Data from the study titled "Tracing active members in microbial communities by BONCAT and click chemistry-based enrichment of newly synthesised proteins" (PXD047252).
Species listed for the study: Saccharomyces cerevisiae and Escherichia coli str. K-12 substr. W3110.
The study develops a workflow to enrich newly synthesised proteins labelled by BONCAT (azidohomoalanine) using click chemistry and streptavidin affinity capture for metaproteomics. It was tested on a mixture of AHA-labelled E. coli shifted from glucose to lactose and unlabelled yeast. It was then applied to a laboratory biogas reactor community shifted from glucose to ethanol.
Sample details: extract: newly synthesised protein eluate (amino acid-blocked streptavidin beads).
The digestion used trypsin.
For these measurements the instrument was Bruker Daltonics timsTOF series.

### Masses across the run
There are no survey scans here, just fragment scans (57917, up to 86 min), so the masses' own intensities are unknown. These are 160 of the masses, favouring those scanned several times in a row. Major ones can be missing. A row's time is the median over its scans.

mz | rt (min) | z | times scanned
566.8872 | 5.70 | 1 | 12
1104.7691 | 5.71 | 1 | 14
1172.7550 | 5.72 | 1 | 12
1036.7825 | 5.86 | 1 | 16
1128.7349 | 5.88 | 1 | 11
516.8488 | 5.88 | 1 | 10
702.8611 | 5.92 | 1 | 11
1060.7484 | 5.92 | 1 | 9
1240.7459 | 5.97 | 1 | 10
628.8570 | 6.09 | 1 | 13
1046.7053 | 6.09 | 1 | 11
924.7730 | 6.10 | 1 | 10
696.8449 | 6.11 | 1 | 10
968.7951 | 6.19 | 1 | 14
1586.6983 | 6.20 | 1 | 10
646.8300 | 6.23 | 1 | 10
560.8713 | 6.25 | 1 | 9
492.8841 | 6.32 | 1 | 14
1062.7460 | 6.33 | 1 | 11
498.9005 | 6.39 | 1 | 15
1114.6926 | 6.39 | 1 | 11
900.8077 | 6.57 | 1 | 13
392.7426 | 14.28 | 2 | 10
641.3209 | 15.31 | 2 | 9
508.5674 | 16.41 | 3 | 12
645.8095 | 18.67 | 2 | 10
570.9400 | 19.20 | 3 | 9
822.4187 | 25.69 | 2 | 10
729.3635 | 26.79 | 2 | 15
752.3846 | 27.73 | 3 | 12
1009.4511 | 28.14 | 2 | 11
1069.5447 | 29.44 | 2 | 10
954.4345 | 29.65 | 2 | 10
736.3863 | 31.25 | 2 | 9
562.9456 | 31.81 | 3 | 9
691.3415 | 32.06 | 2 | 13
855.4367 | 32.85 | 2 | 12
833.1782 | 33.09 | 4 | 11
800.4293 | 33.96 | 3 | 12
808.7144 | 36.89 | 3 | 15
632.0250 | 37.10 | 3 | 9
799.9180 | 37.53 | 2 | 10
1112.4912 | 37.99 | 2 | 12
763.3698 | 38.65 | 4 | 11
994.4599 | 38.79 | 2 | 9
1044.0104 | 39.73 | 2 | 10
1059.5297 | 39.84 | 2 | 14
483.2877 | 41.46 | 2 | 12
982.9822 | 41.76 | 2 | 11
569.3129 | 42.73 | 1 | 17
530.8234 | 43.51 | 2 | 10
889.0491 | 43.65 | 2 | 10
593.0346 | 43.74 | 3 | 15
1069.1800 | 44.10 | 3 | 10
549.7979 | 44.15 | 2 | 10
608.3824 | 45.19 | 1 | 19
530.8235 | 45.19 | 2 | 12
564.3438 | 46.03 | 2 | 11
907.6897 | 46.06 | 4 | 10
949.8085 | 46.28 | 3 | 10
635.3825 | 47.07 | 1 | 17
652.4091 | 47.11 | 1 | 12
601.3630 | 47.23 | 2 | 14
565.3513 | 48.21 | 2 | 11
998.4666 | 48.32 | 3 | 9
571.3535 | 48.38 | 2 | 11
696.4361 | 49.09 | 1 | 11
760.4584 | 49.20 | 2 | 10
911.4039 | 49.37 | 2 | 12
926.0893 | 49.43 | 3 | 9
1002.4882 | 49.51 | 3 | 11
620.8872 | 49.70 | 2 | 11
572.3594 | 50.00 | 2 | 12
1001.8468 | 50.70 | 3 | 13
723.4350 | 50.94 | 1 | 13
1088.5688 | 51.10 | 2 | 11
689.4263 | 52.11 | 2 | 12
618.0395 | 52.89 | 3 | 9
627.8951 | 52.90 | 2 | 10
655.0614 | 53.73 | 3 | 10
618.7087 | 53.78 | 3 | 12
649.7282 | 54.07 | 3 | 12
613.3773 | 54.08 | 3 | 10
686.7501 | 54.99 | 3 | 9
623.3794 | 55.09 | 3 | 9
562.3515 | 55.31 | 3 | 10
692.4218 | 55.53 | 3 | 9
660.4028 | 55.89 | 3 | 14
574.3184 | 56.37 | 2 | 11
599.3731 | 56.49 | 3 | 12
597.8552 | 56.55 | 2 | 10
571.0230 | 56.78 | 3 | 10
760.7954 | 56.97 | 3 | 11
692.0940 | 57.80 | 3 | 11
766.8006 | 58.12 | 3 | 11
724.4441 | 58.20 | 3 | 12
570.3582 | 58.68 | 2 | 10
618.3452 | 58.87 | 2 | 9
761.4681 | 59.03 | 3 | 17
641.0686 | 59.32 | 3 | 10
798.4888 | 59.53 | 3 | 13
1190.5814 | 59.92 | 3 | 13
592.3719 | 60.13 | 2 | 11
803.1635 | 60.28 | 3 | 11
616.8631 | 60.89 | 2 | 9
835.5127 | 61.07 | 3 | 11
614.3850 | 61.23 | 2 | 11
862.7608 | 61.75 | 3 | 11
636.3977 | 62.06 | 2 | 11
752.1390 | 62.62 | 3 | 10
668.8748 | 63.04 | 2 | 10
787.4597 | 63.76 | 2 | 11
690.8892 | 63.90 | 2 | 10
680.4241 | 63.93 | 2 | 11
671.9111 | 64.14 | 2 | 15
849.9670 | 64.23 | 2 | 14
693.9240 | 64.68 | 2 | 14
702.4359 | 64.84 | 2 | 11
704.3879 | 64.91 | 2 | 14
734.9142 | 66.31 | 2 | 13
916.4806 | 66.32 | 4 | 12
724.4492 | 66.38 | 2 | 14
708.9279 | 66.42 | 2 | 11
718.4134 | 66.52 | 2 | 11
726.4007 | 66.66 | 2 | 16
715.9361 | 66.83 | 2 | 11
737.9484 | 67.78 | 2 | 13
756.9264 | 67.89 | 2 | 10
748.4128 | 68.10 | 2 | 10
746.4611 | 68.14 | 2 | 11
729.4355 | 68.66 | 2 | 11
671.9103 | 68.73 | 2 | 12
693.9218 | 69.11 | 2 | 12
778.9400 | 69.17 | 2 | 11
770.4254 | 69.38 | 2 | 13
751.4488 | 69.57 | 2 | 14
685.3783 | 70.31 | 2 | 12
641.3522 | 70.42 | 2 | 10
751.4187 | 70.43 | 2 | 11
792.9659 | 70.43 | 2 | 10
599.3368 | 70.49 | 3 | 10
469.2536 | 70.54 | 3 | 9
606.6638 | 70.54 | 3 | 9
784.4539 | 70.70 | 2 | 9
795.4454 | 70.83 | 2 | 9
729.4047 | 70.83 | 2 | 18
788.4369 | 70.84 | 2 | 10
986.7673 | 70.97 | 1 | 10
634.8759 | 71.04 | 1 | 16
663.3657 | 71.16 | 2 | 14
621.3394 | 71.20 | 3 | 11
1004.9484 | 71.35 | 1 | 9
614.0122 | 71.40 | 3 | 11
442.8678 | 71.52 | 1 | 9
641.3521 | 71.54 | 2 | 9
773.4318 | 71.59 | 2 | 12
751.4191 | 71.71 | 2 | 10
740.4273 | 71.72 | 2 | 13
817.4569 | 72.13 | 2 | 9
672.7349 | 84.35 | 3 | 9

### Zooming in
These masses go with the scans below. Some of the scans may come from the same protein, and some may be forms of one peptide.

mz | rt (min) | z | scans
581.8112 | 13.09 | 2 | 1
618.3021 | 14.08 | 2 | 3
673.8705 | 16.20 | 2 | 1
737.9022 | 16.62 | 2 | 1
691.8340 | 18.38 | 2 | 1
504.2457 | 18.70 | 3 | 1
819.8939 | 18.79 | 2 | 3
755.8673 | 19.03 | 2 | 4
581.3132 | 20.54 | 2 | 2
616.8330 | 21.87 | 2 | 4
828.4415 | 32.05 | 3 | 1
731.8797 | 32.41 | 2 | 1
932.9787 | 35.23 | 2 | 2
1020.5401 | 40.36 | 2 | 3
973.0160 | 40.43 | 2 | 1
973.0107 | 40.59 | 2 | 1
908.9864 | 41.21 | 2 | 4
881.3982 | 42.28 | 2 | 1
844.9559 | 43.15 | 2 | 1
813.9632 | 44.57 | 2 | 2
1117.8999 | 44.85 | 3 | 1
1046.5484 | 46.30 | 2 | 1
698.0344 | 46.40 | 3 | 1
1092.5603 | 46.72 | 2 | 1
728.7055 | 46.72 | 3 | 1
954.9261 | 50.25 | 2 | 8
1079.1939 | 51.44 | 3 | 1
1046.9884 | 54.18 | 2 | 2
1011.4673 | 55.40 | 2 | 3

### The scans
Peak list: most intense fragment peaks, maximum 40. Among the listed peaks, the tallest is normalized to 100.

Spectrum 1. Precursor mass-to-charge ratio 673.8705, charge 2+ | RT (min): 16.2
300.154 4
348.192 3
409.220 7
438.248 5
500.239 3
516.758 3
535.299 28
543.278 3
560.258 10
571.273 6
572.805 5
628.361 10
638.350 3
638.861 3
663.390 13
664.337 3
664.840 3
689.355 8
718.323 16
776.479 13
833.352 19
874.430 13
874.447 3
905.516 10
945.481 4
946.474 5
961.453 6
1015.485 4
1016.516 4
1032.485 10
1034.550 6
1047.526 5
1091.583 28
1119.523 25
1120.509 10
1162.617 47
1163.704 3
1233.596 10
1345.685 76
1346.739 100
Potential peptides:
1. ALAGEEIKPGPHK - near certain, 99%
What each peak is:
y4	438.248
y5	535.299
y6	663.390
y7	776.479
y8	905.516
y9	1034.550
y10	1091.583
y11	1162.617
y12 2+	638.350
b6	571.273
y11-H2O 2+	572.805
a6	543.278
parent	1346.739

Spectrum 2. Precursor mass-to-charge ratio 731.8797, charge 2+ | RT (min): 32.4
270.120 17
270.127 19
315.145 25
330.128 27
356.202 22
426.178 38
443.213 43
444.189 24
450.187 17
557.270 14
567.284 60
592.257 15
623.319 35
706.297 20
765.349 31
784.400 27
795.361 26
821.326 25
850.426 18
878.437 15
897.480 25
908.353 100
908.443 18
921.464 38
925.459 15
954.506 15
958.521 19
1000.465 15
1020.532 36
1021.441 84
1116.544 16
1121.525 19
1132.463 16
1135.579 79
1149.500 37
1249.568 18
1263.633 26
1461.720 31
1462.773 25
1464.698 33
Potential peptides:
1. AEEIVASNPEKYL - likely, 75%
What each peak is:
y7	850.426
y8	921.464
y9	1020.532
b3	330.128
b4	443.213
y11-NH3 2+	623.319

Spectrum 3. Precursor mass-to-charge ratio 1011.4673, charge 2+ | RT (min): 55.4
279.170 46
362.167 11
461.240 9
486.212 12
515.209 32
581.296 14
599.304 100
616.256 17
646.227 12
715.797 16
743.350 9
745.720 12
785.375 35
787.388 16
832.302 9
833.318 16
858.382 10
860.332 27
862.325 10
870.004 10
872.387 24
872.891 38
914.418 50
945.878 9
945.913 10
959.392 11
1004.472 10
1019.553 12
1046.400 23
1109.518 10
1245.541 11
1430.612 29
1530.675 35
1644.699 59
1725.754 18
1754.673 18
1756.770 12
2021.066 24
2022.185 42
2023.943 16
Potential peptides:
1. TTGPEIWEDTDGQVDVFI - very likely, 90%
What each peak is:
y2	279.170
b5	486.212
b6	599.304
b7	785.375
b8	914.418
b11	1245.541
b13	1430.612
b15	1644.699
b6-H2O	581.296
b16-H2O	1725.754
int(DVF)	362.167
int(VDVF)	461.240

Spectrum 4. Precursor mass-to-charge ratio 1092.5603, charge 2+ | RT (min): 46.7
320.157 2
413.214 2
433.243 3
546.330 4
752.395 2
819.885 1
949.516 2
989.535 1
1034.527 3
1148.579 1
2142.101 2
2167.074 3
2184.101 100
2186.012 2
Potential peptides:
1. [+43.0058]-YLLLQQFSNPANPEIHEK - very likely, 85%
What each peak is:
y3	413.214
y6	752.395
y9	1034.527
y10	1148.579
y14 2+	819.885
y17 2+	989.535
b2	320.157
b3	433.243
b4	546.330
b7	949.516
parent	2184.101

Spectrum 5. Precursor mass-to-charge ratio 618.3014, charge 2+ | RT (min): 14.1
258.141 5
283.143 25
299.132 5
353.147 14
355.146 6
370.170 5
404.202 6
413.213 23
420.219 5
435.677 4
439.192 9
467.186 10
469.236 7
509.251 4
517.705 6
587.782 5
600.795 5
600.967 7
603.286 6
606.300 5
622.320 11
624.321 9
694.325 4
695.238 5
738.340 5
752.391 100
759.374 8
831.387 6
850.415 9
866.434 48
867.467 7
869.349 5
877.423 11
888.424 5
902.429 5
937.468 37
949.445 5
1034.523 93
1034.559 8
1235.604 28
Against scan 4, this peptide measures about 948.52 Da lighter. The peaks in common include that scan's y3, y6 and y9.
Potential peptides:
1. SNPANPEIHEK - near certain, 99%
What each peak is:
y3	413.213
y6	752.391
y7	866.434
y8	937.468
y8 2+	469.236
y9	1034.523
b3	299.132
b4	370.170
y2-H2O	258.141
y9-NH3 2+	509.251
b4-NH3	353.147
b5-NH3	467.186
parent	1235.604
int(PANPEI)	622.320

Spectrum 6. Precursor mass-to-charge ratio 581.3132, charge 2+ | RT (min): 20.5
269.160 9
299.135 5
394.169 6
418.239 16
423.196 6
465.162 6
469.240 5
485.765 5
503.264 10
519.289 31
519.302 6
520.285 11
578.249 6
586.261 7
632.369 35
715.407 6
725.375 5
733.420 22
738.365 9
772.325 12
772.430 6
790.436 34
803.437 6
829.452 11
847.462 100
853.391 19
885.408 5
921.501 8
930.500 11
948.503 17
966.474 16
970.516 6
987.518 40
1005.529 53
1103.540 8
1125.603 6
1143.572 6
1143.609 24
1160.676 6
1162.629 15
Potential peptides:
1. GVGTGGTLTGVSR - near certain, 99%
What each peak is:
y4	418.239
y5	519.289
y6	632.369
y7	733.420
y8	790.436
y9	847.462
y10	948.503
y11	1005.529
y11 2+	503.264
b12	987.518
y7-H2O	715.407
y8-H2O	772.430
y9-H2O	829.452
y10-H2O	930.500

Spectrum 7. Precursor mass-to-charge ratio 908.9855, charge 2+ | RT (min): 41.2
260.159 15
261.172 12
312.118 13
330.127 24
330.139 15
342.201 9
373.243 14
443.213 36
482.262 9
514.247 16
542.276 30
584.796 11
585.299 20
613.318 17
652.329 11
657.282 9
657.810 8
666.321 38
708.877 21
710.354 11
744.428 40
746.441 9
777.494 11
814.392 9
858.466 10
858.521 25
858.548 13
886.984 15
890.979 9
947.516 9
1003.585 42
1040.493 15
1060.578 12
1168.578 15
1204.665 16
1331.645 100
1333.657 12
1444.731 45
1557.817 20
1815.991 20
Potential peptides:
1. AEEIVASNPEKYLLLQ - near certain, 99%
What each peak is:
y2	260.159
y3	373.243
y6	777.494
y8	1003.585
y10	1204.665
y13 2+	744.428
b3	330.127
b4	443.213
b5	542.276
b6	613.318
b8	814.392
b10	1040.493
b11	1168.578
b11 2+	584.796
b12	1331.645
b12 2+	666.321
b13	1444.731
b14	1557.817
b3-H2O	312.118
b12-NH3 2+	657.810
int(EIV)	342.201

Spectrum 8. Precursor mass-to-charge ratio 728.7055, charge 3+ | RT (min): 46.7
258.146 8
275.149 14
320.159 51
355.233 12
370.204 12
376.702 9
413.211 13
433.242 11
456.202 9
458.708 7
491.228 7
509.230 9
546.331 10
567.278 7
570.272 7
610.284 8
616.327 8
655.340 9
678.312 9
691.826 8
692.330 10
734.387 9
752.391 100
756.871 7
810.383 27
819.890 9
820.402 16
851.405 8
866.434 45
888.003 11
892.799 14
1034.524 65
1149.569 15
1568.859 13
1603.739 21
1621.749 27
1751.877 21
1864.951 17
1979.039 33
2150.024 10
Same neutral mass as scan 4, at another charge and at about the same time. The peaks in common include that scan's b2, b3, b4, y3, y6, y9 and y14 2+.
Potential peptides:
1. [+43.0058]-YLLLQQFSNPANPEIHEK - very likely, 85%
What each peak is:
y3	413.211
y5	655.340
y6	752.391
y6 2+	376.702
y7	866.434
y9	1034.524
y12 2+	691.826
y14 2+	819.890
y15	1751.877
y16	1864.951
b2	320.159
b3	433.242
b4	546.331
y2-H2O	258.146
y6-H2O	734.387
y14-NH3	1621.749
int(LLQ)	355.233
int(EIHE)	509.230
y12 2+ iso1	692.330

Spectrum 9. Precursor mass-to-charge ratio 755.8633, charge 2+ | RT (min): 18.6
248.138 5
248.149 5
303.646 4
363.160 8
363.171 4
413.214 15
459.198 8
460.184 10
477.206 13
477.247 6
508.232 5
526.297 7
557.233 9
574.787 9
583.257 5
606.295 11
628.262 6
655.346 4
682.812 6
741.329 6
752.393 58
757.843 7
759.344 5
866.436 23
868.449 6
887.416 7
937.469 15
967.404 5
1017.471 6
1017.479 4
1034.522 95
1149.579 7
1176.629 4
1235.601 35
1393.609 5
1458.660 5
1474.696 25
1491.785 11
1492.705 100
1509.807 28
Relative to scan 5, this peptide measures about 275.12 Da heavier. The peaks in common include scan 5's y3, y6, y7, y8 and y9.
Potential peptides:
1. QFSNPANPEIHEK - near certain, 99%
What each peak is:
y3	413.214
y4	526.297
y5	655.346
y6	752.393
y7	866.436
y8	937.469
y9	1034.522
y10 2+	574.787
b3	363.171
b4	477.206
b7	759.344
b11	1235.601
b12 2+	682.812
b4-H2O	459.198
b4-NH3	460.184
b5-NH3	557.233
b6-NH3	628.262
b7-H2O	741.329
a2	248.138
int(PEIH)	477.247

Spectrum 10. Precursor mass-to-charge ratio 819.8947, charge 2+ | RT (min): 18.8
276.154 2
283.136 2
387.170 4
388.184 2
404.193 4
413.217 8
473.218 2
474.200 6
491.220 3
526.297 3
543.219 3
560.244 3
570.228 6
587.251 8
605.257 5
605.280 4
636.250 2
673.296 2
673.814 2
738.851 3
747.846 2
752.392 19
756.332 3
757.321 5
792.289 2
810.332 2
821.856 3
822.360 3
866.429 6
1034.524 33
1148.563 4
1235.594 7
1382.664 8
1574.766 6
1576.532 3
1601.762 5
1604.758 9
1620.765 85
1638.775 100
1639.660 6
Against scan 9, the neutral mass is about 128.06 Da heavier. Recurring here: scan 9's y3, y4, y6, y7 and y9. Moved by the same mass: scan 9's b4 to 605.257 (b5 here).
Potential peptides:
1. QQFSNPANPEIHEK - near certain, 99%
What each peak is:
y2	276.154
y3	413.217
y4	526.297
y6	752.392
y7	866.429
y9	1034.524
y10	1148.563
y11	1235.594
y12	1382.664
b3	404.193
b4	491.220
b5	605.257
b3-NH3	387.170
b4-H2O	473.218
b4-NH3	474.200
b5-H2O	587.251
b7-NH3	756.332
b12-NH3 2+	673.814
parent	1638.775
int(NPA)	283.136

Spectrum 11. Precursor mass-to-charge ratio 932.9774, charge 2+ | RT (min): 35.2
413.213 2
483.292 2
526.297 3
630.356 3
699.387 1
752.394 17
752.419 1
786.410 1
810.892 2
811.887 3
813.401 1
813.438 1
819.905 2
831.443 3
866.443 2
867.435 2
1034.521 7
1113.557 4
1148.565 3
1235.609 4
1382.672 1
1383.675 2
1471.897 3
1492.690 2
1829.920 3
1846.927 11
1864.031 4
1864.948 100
Compared with scan 10, the neutral mass is about 226.17 Da heavier. Recurring here: scan 10's y3, y4, y6, y7, y9, y10, y11 and y12. Moved by the same mass: scan 10's b3 to 630.356 (b5 here).
Potential peptides:
1. LLQQFSNPANPEIHEK - near certain, 99%
What each peak is:
y3	413.213
y4	526.297
y6	752.394
y7	866.443
y9	1034.521
y10	1148.565
y11	1235.609
y12	1382.672
y14 2+	819.905
b4	483.292
b5	630.356
b7	831.443
b10	1113.557
y13-H2O	1492.690
y14-H2O 2+	810.892
y15-H2O 2+	867.435
b6-H2O	699.387
b7-H2O	813.438
b14-H2O 2+	786.410
parent	1864.948
y12 iso1	1383.675

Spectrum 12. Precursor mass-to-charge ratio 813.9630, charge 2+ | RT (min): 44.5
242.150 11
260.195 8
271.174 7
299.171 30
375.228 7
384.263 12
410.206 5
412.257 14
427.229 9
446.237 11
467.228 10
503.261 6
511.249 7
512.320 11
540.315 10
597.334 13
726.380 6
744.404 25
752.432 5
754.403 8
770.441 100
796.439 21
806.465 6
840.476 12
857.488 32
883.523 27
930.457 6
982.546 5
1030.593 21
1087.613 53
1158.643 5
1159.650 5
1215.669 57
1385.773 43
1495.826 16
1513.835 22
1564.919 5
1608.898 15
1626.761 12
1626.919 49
Potential peptides:
1. IQGIGAGFIPANLDLK - near certain, 99%
What each peak is:
y2	260.195
y3	375.228
y7	770.441
y8	883.523
y9	1030.593
y10	1087.613
y11	1158.643
y12	1215.669
y14	1385.773
y15	1513.835
b2	242.150
b3	299.171
b4	412.257
b6	540.315
b7	597.334
b8	744.404
b9	857.488
y7-H2O	752.432
y15-H2O	1495.826
a3	271.174
a4	384.263
a6	512.320
parent	1626.919
int(PANLD)	511.249
y11 iso1	1159.650

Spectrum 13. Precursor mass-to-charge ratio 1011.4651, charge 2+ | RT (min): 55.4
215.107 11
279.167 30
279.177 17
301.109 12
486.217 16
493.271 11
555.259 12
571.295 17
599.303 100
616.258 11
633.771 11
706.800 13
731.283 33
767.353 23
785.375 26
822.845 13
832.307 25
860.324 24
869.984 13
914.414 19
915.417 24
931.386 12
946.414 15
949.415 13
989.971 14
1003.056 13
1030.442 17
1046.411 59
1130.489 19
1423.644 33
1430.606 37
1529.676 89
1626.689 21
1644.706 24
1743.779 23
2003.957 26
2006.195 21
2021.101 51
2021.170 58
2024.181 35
Same precursor as scan 3 and at about the same time. Recurring here: scan 3's b5, b6, b7, b8, b13, b15 and y2.
Potential peptides:
1. TTGPEIWEDTDGQVDVFI - near certain, 99%
What each peak is:
y2	279.167
y4	493.271
y12	1423.644
b5	486.217
b6	599.303
b7	785.375
b8	914.414
b10	1130.489
b13	1430.606
b14	1529.676
b15	1644.706
b16	1743.779
b15-H2O	1626.689

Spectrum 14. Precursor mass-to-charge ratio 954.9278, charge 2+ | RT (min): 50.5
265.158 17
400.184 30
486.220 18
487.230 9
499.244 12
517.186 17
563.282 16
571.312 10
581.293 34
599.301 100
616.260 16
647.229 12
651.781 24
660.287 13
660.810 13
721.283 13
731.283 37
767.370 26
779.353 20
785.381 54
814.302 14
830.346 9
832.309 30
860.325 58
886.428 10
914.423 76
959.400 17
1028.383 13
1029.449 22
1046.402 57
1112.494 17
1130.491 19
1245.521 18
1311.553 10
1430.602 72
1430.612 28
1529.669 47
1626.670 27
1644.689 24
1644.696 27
Compared with scan 13, this peptide measures about 113.07 Da lighter. The peaks in common include scan 13's b5, b6, b7, b8, b10, b13, b14 and b15.
Potential peptides:
1. TTGPEIWEDTDGQVDVF - near certain, 99%
What each peak is:
y7	779.353
b5	486.220
b6	599.301
b7	785.381
b8	914.423
b9	1029.449
b10	1130.491
b11	1245.521
b13	1430.602
b14	1529.669
b15	1644.696
b6-H2O	581.293
b7-H2O	767.370
b10-H2O	1112.494
a8	886.428
int(DGQV)	400.184

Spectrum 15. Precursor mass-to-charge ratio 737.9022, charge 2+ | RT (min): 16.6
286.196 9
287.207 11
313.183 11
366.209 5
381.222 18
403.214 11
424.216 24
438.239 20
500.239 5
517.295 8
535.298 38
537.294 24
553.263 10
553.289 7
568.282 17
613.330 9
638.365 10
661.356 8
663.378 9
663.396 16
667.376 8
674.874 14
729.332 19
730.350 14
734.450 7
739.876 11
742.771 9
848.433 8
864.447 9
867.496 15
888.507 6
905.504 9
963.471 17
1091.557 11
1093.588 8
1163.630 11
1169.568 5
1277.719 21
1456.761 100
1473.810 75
Relative to scan 1, the neutral mass is about 128.06 Da heavier. Shared peaks include that scan's y4, y5, y6, y8 and y12 2+.
Potential peptides:
1. QALAGEEIKPGPHK - near certain, 99%
What each peak is:
y3	381.222
y4	438.239
y5	535.298
y6	663.396
y8	905.504
y10	1091.557
y12 2+	638.365
b3	313.183
y8-NH3	888.507
y10-H2O 2+	537.294
b4-H2O	366.209
b5-NH3	424.216
b6-NH3	553.263

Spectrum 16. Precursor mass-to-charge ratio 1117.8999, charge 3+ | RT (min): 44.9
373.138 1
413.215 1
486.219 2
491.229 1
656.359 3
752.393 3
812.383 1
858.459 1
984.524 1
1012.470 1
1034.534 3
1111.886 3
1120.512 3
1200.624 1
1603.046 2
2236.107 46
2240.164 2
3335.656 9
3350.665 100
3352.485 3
Potential peptides:
1. [+43.0058]-AEEIVASNPEKYLLLQQFSNPANPEIHEK - long shot, 35%
What each peak is:
y3	413.215
y6	752.393
y9	1034.534
b3	373.138
b4	486.219
parent-H2O 3+	1111.886

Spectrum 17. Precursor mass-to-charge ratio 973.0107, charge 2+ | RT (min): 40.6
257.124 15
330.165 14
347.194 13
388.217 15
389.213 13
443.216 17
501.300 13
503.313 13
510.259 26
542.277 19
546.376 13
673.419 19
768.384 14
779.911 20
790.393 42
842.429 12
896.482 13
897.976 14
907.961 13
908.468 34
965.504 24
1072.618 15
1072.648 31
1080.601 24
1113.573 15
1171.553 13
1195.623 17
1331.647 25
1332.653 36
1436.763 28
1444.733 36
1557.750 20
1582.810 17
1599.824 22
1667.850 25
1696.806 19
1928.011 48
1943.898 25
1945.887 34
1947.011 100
Compared with scan 7, the neutral mass is about 128.05 Da heavier. The peaks in common include scan 7's b4, b5, b12 and b13. Moved by the same mass: that scan's y2 to 388.217 (y3 here), y3 to 501.300 (y4 here).
Potential peptides:
1. AEEIVASNPEKYLLLQQ - likely, 65%
What each peak is:
y3	388.217
y4	501.300
b4	443.216
b5	542.277
b12	1331.647
b13	1444.733
y2-H2O	257.124
b12 iso1	1332.653

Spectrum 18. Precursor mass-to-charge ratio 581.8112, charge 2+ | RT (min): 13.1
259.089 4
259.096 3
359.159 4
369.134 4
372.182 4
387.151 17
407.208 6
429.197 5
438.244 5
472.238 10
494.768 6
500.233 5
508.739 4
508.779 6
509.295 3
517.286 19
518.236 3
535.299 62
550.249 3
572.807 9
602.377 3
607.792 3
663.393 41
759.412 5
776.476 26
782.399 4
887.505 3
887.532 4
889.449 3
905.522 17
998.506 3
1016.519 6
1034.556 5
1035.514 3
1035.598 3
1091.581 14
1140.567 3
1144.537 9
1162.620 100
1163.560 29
Against scan 1, the neutral mass is about 184.12 Da lighter. Shared peaks include scan 1's y4, y5, y6, y7, y8, y9 and y10. Moved by the same mass: that scan's b6 to 387.151 (b4 here).
Potential peptides:
1. AGEEIKPGPHK - near certain, 99%
What each peak is:
y4	438.244
y5	535.299
y6	663.393
y7	776.476
y8	905.522
y9	1034.556
y10	1091.581
b4	387.151
b5	500.233
b8	782.399
b10	1016.519
y8-H2O	887.505
y9-H2O 2+	508.779
b4-H2O	369.134
b10-H2O	998.506
a5	472.238
parent-H2O 2+	572.807
parent	1162.620
int(GEEI)	429.197

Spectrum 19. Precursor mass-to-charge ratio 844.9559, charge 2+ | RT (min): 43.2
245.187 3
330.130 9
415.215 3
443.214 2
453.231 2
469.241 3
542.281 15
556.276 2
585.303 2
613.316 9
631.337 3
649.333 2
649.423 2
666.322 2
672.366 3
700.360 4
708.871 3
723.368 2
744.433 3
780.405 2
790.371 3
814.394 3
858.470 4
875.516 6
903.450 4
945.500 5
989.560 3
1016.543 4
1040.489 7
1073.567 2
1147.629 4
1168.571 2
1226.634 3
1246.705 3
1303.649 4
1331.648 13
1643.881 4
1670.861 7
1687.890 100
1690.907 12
Relative to scan 7, the neutral mass is about 128.06 Da lighter. The peaks in common include scan 7's b4, b5, b6, b8, b10, b11, b12 and b12 2+. Shifted by that mass: that scan's y3 to 245.187 (y2 here), y6 to 649.423 (y5 here), y8 to 875.516 (y7 here).
Potential peptides:
1. AEEIVASNPEKYLLL - near certain, 99%
What each peak is:
y2	245.187
y5	649.423
y7	875.516
y8	989.560
y10	1147.629
y11	1246.705
b3	330.130
b4	443.214
b5	542.281
b6	613.316
b7	700.360
b8	814.394
b10	1040.489
b11	1168.571
b12	1331.648
b12 2+	666.322
a12	1303.649
int(NPEK)	469.241
int(PEKYLL)	744.433

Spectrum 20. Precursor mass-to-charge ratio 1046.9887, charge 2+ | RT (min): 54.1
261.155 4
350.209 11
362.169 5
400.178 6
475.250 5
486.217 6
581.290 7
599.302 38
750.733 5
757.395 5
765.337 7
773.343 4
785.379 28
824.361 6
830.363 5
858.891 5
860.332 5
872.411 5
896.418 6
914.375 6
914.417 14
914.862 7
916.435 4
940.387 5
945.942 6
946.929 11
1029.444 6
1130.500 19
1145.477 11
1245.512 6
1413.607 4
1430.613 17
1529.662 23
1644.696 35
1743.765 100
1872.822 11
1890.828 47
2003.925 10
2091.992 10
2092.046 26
Compared with scan 3, this peptide measures about 71.04 Da heavier. Shared peaks include that scan's b5, b6, b7, b8, b13 and b15. Shifted by that mass: that scan's y2 to 350.209 (y3 here).
Potential peptides:
1. TTGPEIWEDTDGQVDVFIA - near certain, 99%
What each peak is:
y3	350.209
b5	486.217
b6	599.302
b7	785.379
b8	914.417
b9	1029.444
b10	1130.500
b11	1245.512
b13	1430.613
b14	1529.662
b15	1644.696
b16	1743.765
b17	1890.828
b18	2003.925
b6-H2O	581.290
b8-H2O	896.418
b13-NH3	1413.607
b17-H2O	1872.822
int(DVF)	362.169
int(DGQV)	400.178
int(DVFI)	475.250

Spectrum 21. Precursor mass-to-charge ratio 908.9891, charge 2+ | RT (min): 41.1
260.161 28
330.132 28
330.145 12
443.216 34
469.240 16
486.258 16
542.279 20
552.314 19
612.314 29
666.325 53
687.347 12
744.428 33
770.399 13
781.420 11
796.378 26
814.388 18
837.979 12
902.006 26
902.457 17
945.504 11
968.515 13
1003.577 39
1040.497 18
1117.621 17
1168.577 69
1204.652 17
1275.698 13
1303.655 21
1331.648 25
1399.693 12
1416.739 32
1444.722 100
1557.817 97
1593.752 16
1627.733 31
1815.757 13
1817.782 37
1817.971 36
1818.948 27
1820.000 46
Same precursor as scan 7 and at about the same time. The peaks in common include scan 7's b12, b12 2+, b13, b14, y2, y8, y10 and y13 2+.
Potential peptides:
1. AEEIVASNPEKYLLLQ - near certain, 99%
What each peak is:
y2	260.161
y8	1003.577
y9	1117.621
y10	1204.652
y11	1275.698
y13 2+	744.428
b3	330.132
b4	443.216
b5	542.279
b8	814.388
b10	1040.497
b11	1168.577
b12	1331.648
b12 2+	666.325
b13	1444.722
b14	1557.817
b8-H2O	796.378
b14-H2O 2+	770.399
a12	1303.655
a13	1416.739
int(NPEK)	469.240

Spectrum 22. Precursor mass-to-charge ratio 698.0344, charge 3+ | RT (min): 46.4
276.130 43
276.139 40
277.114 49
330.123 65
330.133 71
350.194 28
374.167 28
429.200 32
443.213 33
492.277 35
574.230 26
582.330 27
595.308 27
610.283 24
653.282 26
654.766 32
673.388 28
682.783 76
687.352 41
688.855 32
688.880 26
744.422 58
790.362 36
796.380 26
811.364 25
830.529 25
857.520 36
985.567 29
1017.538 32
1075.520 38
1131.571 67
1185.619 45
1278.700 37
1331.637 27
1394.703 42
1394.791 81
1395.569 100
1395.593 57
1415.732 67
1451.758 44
Against scan 21, this peptide measures about 275.12 Da heavier. Shared peaks include scan 21's b3, b4 and b12. Shifted by that mass: that scan's y8 to 1278.700 (y10 here).
Potential peptides:
1. AEEIVASNPEKYLLLQQF - toss-up, 60%
What each peak is:
y10	1278.700
b3	330.133
b4	443.213
b12	1331.637
y2-NH3	277.114
y6-NH3	744.422
y9-H2O 2+	582.330
b6-H2O	595.308
b8-H2O	796.380

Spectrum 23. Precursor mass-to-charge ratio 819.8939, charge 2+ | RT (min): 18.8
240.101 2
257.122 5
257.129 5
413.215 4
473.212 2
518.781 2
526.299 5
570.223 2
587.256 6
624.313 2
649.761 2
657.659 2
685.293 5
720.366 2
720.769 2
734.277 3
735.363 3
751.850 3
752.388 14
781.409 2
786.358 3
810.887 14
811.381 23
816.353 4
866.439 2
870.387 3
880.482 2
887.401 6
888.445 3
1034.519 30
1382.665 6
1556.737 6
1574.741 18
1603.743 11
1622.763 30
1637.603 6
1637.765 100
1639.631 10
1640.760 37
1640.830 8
The same precursor as scan 10 and at about the same time. The peaks in common include that scan's y3, y4, y6, y7, y9 and y12.
Potential peptides:
1. QQFSNPANPEIHEK - very likely, 90%
What each peak is:
y3	413.215
y4	526.299
y6	752.388
y7	866.439
y9	1034.519
y12	1382.665
b2	257.122
b8	887.401
y6-NH3	735.363
b2-NH3	240.101
b4-H2O	473.212
b5-H2O	587.256
b6-NH3	685.293
b8-NH3	870.387
parent-H2O 2+	810.887
parent-NH3 2+	811.381

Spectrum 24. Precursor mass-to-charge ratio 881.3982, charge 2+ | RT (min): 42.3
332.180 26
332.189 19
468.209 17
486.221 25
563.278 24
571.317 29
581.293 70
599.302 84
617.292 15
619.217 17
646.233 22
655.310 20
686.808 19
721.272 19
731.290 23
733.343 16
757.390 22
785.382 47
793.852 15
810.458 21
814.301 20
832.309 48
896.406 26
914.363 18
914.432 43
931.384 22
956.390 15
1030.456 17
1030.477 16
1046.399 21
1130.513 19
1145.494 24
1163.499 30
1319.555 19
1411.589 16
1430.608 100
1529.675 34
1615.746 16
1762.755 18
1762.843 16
Compared with scan 14, the neutral mass is about 147.06 Da lighter. Recurring here: scan 14's b5, b6, b7, b8, b10, b13 and b14.
Potential peptides:
1. TTGPEIWEDTDGQVDV - near certain, 99%
What each peak is:
y3	332.180
y7	733.343
y10	1163.499
b5	486.221
b6	599.302
b7	785.382
b8	914.432
b10	1130.513
b13	1430.608
b14	1529.675
y10-H2O	1145.494
b5-H2O	468.209
b6-H2O	581.293
b8-H2O	896.406
a7	757.390
int(PEIWE)	655.310

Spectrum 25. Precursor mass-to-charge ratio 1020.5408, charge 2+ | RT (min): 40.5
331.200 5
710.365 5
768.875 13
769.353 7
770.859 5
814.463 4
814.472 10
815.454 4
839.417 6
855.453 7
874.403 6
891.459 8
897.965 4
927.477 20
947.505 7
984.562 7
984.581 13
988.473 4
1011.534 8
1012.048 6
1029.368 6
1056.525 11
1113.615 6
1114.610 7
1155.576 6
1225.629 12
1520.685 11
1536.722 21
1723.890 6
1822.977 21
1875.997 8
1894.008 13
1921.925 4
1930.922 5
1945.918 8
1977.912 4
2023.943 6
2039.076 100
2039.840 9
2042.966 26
Potential peptides:
1. GKTDLISVAVEPTDSPVIAQ - very likely, 90%
What each peak is:
y3	331.200
y9	927.477
y10	1056.525
y11	1155.576
b8	814.463
b10	984.581
b11	1113.615
b17 2+	855.453
b18	1822.977
b19	1894.008
b19 2+	947.505
b19-H2O	1875.997
parent-H2O 2+	1011.534
parent-NH3 2+	1012.048
b11 iso1	1114.610

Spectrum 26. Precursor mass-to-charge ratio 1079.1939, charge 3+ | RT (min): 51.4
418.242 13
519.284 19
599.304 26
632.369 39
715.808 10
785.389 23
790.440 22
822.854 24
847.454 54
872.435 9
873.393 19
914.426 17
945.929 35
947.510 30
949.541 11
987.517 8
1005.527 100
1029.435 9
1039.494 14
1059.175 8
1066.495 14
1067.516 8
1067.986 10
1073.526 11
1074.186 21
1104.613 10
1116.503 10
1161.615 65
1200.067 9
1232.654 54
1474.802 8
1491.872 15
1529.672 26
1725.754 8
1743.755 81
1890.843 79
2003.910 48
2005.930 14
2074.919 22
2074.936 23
Against scan 20, the neutral mass is about 1142.60 Da heavier. The peaks in common include scan 20's b6, b7, b8, b9, b14, b16, b17 and b18.
Potential peptides:
1. TTGPEIWEDTDGQVDVFIAGVGTGGTLTGVSR - near certain, 99%
What each peak is:
y4	418.242
y5	519.284
y6	632.369
y8	790.440
y9	847.454
y11	1005.527
y12	1104.613
y13	1161.615
y14	1232.654
b6	599.304
b7	785.389
b8	914.426
b9	1029.435
b14	1529.672
b16	1743.755
b17	1890.843
b18	2003.910
b19	2074.936
y11-H2O	987.517
y16-H2O	1474.802
b16-H2O	1725.754
parent-NH3 3+	1073.526

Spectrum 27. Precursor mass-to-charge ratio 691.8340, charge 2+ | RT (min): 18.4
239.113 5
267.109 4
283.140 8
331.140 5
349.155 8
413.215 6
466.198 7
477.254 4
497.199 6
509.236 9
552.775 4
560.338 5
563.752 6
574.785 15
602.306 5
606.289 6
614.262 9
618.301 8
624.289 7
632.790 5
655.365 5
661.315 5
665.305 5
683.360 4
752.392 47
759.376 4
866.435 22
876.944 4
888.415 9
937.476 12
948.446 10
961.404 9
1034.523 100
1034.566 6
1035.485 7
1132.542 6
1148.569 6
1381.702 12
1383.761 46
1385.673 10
Relative to scan 9, this peptide measures about 128.06 Da lighter. Recurring here: that scan's y3, y6, y7, y8, y9 and y10 2+. Moved by the same mass: scan 9's b4 to 349.155 (b3 here).
Potential peptides:
1. FSNPANPEIHEK - near certain, 99%
What each peak is:
y3	413.215
y6	752.392
y7	866.435
y8	937.476
y9	1034.523
y10	1148.569
y10 2+	574.785
y11 2+	618.301
b3	349.155
b3-H2O	331.140
b6-NH3	614.262
int(HE-CO)	239.113
int(HE)	267.109
int(NPA)	283.140
int(EIHE)	509.236
int(PEIHE)	606.289

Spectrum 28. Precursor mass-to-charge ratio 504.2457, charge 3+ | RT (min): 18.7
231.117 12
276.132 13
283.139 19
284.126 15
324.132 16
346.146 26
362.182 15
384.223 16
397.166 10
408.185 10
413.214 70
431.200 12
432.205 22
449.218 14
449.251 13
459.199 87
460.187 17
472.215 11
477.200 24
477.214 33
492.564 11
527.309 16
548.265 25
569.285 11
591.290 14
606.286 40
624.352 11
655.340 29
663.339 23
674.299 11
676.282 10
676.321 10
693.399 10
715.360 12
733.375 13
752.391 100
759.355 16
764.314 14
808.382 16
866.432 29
The same neutral mass as scan 9, in a different charge state and at about the same time. Shared peaks include that scan's b4, b7, y3, y5, y6 and y7.
Potential peptides:
1. QFSNPANPEIHEK - near certain, 99%
What each peak is:
y3	413.214
y5	655.340
y6	752.391
y7	866.432
b2	276.132
b4	477.214
b7	759.355
b3-NH3	346.146
b4-H2O	459.199
b4-NH3	460.187
b12-NH3 2+	674.299
int(NPA)	283.139
int(PEIHE)	606.286

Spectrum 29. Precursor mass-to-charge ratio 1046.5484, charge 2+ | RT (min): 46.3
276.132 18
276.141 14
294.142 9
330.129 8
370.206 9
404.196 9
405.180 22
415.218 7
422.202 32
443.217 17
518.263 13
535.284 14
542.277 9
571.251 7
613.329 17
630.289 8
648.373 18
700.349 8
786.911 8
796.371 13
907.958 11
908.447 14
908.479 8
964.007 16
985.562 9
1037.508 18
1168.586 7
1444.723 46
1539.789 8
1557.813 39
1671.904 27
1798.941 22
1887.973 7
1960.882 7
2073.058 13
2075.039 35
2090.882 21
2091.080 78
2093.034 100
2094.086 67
Relative to scan 21, the neutral mass is about 275.12 Da heavier. Recurring here: that scan's b3, b4, b5, b11, b13 and b14. Shifted by that mass: that scan's y2 to 535.284 (y4 here).
Potential peptides:
1. AEEIVASNPEKYLLLQQF - near certain, 99%
What each peak is:
y2	294.142
y3	422.202
y4	535.284
y5	648.373
b3	330.129
b4	443.217
b5	542.277
b6	613.329
b7	700.349
b11	1168.586
b13	1444.723
b14	1557.813
b16	1798.941
b17 2+	964.007
y2-H2O	276.132
y3-NH3	405.180
y4-NH3	518.263
b8-H2O	796.371
b14-H2O	1539.789
a4	415.218
int(LQQ)	370.206

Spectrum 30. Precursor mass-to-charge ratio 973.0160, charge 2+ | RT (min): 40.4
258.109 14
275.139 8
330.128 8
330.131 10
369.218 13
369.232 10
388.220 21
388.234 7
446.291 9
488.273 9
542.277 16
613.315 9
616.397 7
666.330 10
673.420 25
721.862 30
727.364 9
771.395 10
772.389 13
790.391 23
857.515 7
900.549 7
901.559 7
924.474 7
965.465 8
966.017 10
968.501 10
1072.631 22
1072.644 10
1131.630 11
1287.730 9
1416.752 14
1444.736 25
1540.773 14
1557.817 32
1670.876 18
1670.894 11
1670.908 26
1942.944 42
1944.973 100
Relative to scan 21, this peptide measures about 128.05 Da heavier. Shared peaks include that scan's b3, b5, b12 2+, b13 and b14. Moved by the same mass: scan 21's y2 to 388.220 (y3 here), y8 to 1131.630 (y9 here).
Potential peptides:
1. AEEIVASNPEKYLLLQQ - near certain, 99%
What each peak is:
y2	275.139
y3	388.220
y9	1131.630
b3	330.128
b5	542.277
b6	613.315
b12 2+	666.330
b13	1444.736
b14	1557.817
b15	1670.894
y2-NH3	258.109
b14-NH3	1540.773

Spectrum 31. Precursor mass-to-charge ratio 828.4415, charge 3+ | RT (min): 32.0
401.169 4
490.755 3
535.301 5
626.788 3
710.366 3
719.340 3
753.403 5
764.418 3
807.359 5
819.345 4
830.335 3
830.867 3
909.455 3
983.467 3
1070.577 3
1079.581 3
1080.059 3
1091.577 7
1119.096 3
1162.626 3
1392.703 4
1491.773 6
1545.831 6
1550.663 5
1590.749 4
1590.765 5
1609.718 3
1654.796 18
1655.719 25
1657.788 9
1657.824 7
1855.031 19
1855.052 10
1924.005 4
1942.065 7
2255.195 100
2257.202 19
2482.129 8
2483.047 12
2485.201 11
Against scan 1, this peptide measures about 1136.58 Da heavier. Recurring here: scan 1's y5, y10 and y11.
Potential peptides:
1. VEPTDSPVIAQALAGEEIKPGPHK - very likely, 90%
What each peak is:
y5	535.301
y10	1091.577
y11	1162.626
y15	1545.831
y18	1855.052
y19	1942.065
y21 2+	1079.581
y22	2255.195
y15-H2O 2+	764.418
y21-H2O 2+	1070.577
y22-H2O 2+	1119.096
int(PTDS)	401.169

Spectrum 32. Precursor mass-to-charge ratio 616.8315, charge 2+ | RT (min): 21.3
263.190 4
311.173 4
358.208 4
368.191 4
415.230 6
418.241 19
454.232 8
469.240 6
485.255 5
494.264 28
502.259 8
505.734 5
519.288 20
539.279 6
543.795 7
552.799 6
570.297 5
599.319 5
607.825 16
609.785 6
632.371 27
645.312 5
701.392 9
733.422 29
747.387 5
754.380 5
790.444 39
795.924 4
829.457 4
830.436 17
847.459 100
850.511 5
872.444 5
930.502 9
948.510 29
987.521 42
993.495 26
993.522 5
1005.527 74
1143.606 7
Relative to scan 6, the neutral mass is about 71.04 Da heavier. Recurring here: that scan's y4, y5, y6, y7, y8, y9, y10 and y11.
Potential peptides:
1. AGVGTGGTLTGVSR - near certain, 99%
What each peak is:
y4	418.241
y5	519.288
y6	632.371
y7	733.422
y8	790.444
y9	847.459
y10	948.510
y11	1005.527
y12 2+	552.799
b11	872.444
y5-NH3	502.259
y7-H2O 2+	358.208
y9-H2O	829.457
y9-NH3	830.436
y9-H2O 2+	415.230
y10-H2O	930.502
y11-H2O	987.521
y11-H2O 2+	494.264
y12-H2O 2+	543.795
y13-H2O	1143.606
b5-H2O	368.191
parent-H2O 2+	607.825

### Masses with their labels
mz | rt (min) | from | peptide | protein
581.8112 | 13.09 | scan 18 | AGEEIKPGPHK | cysK
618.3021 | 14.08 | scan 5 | SNPANPEIHEK | cysK
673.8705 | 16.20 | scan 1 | ALAGEEIKPGPHK | cysK
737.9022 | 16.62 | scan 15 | QALAGEEIKPGPHK | cysK
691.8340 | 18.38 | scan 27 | FSNPANPEIHEK | cysK
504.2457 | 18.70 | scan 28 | QFSNPANPEIHEK | cysK
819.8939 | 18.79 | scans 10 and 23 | QQFSNPANPEIHEK | cysK
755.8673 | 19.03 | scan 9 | QFSNPANPEIHEK | cysK
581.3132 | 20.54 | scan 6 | GVGTGGTLTGVSR | cysK
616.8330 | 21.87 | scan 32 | AGVGTGGTLTGVSR | cysK
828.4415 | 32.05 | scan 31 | VEPTDSPVIAQALAGEEIKPGPHK | cysK
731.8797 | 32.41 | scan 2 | AEEIVASNPEKYL (uncertain) | cysK, if the peptide is right
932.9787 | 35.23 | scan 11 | LLQQFSNPANPEIHEK | cysK
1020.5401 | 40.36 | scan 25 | GKTDLISVAVEPTDSPVIAQ | cysK
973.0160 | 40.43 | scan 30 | AEEIVASNPEKYLLLQQ | cysK
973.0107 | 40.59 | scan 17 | AEEIVASNPEKYLLLQQ (uncertain) | cysK, if the peptide is right
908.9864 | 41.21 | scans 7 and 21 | AEEIVASNPEKYLLLQ | cysK
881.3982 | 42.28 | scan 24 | TTGPEIWEDTDGQVDV | cysK
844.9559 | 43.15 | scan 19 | AEEIVASNPEKYLLL | cysK
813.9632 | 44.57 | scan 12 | IQGIGAGFIPANLDLK | cysK
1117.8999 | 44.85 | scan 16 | [+43.0058]-AEEIVASNPEKYLLLQQFSNPANPEIHEK (only a guess) | cysK, if the peptide is right
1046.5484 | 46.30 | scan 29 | AEEIVASNPEKYLLLQQF | cysK
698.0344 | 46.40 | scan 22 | AEEIVASNPEKYLLLQQF (uncertain) | cysK, if the peptide is right
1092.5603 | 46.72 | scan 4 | [+43.0058]-YLLLQQFSNPANPEIHEK | cysK
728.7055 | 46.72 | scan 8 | [+43.0058]-YLLLQQFSNPANPEIHEK | cysK
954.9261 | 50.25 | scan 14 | TTGPEIWEDTDGQVDVF | cysK
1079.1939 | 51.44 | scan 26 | TTGPEIWEDTDGQVDVFIAGVGTGGTLTGVSR | cysK
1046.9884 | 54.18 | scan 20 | TTGPEIWEDTDGQVDVFIA | cysK
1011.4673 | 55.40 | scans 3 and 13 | TTGPEIWEDTDGQVDVFI | cysK

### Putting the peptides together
- Scans 1, 3, 4, 5, 6, 7, 8, 9, 10, 11, 12, 13, 14, 15, 18, 19, 20, 21, 23, 24, 25, 26, 27, 28, 29, 30, 31 and 32: 23 peptides of Cysteine synthase A (cysK, P0ABK6). These scans cover residues 127-187 and 194-242 of its 323 residues. Scans 2, 16, 17 and 22 may belong here too.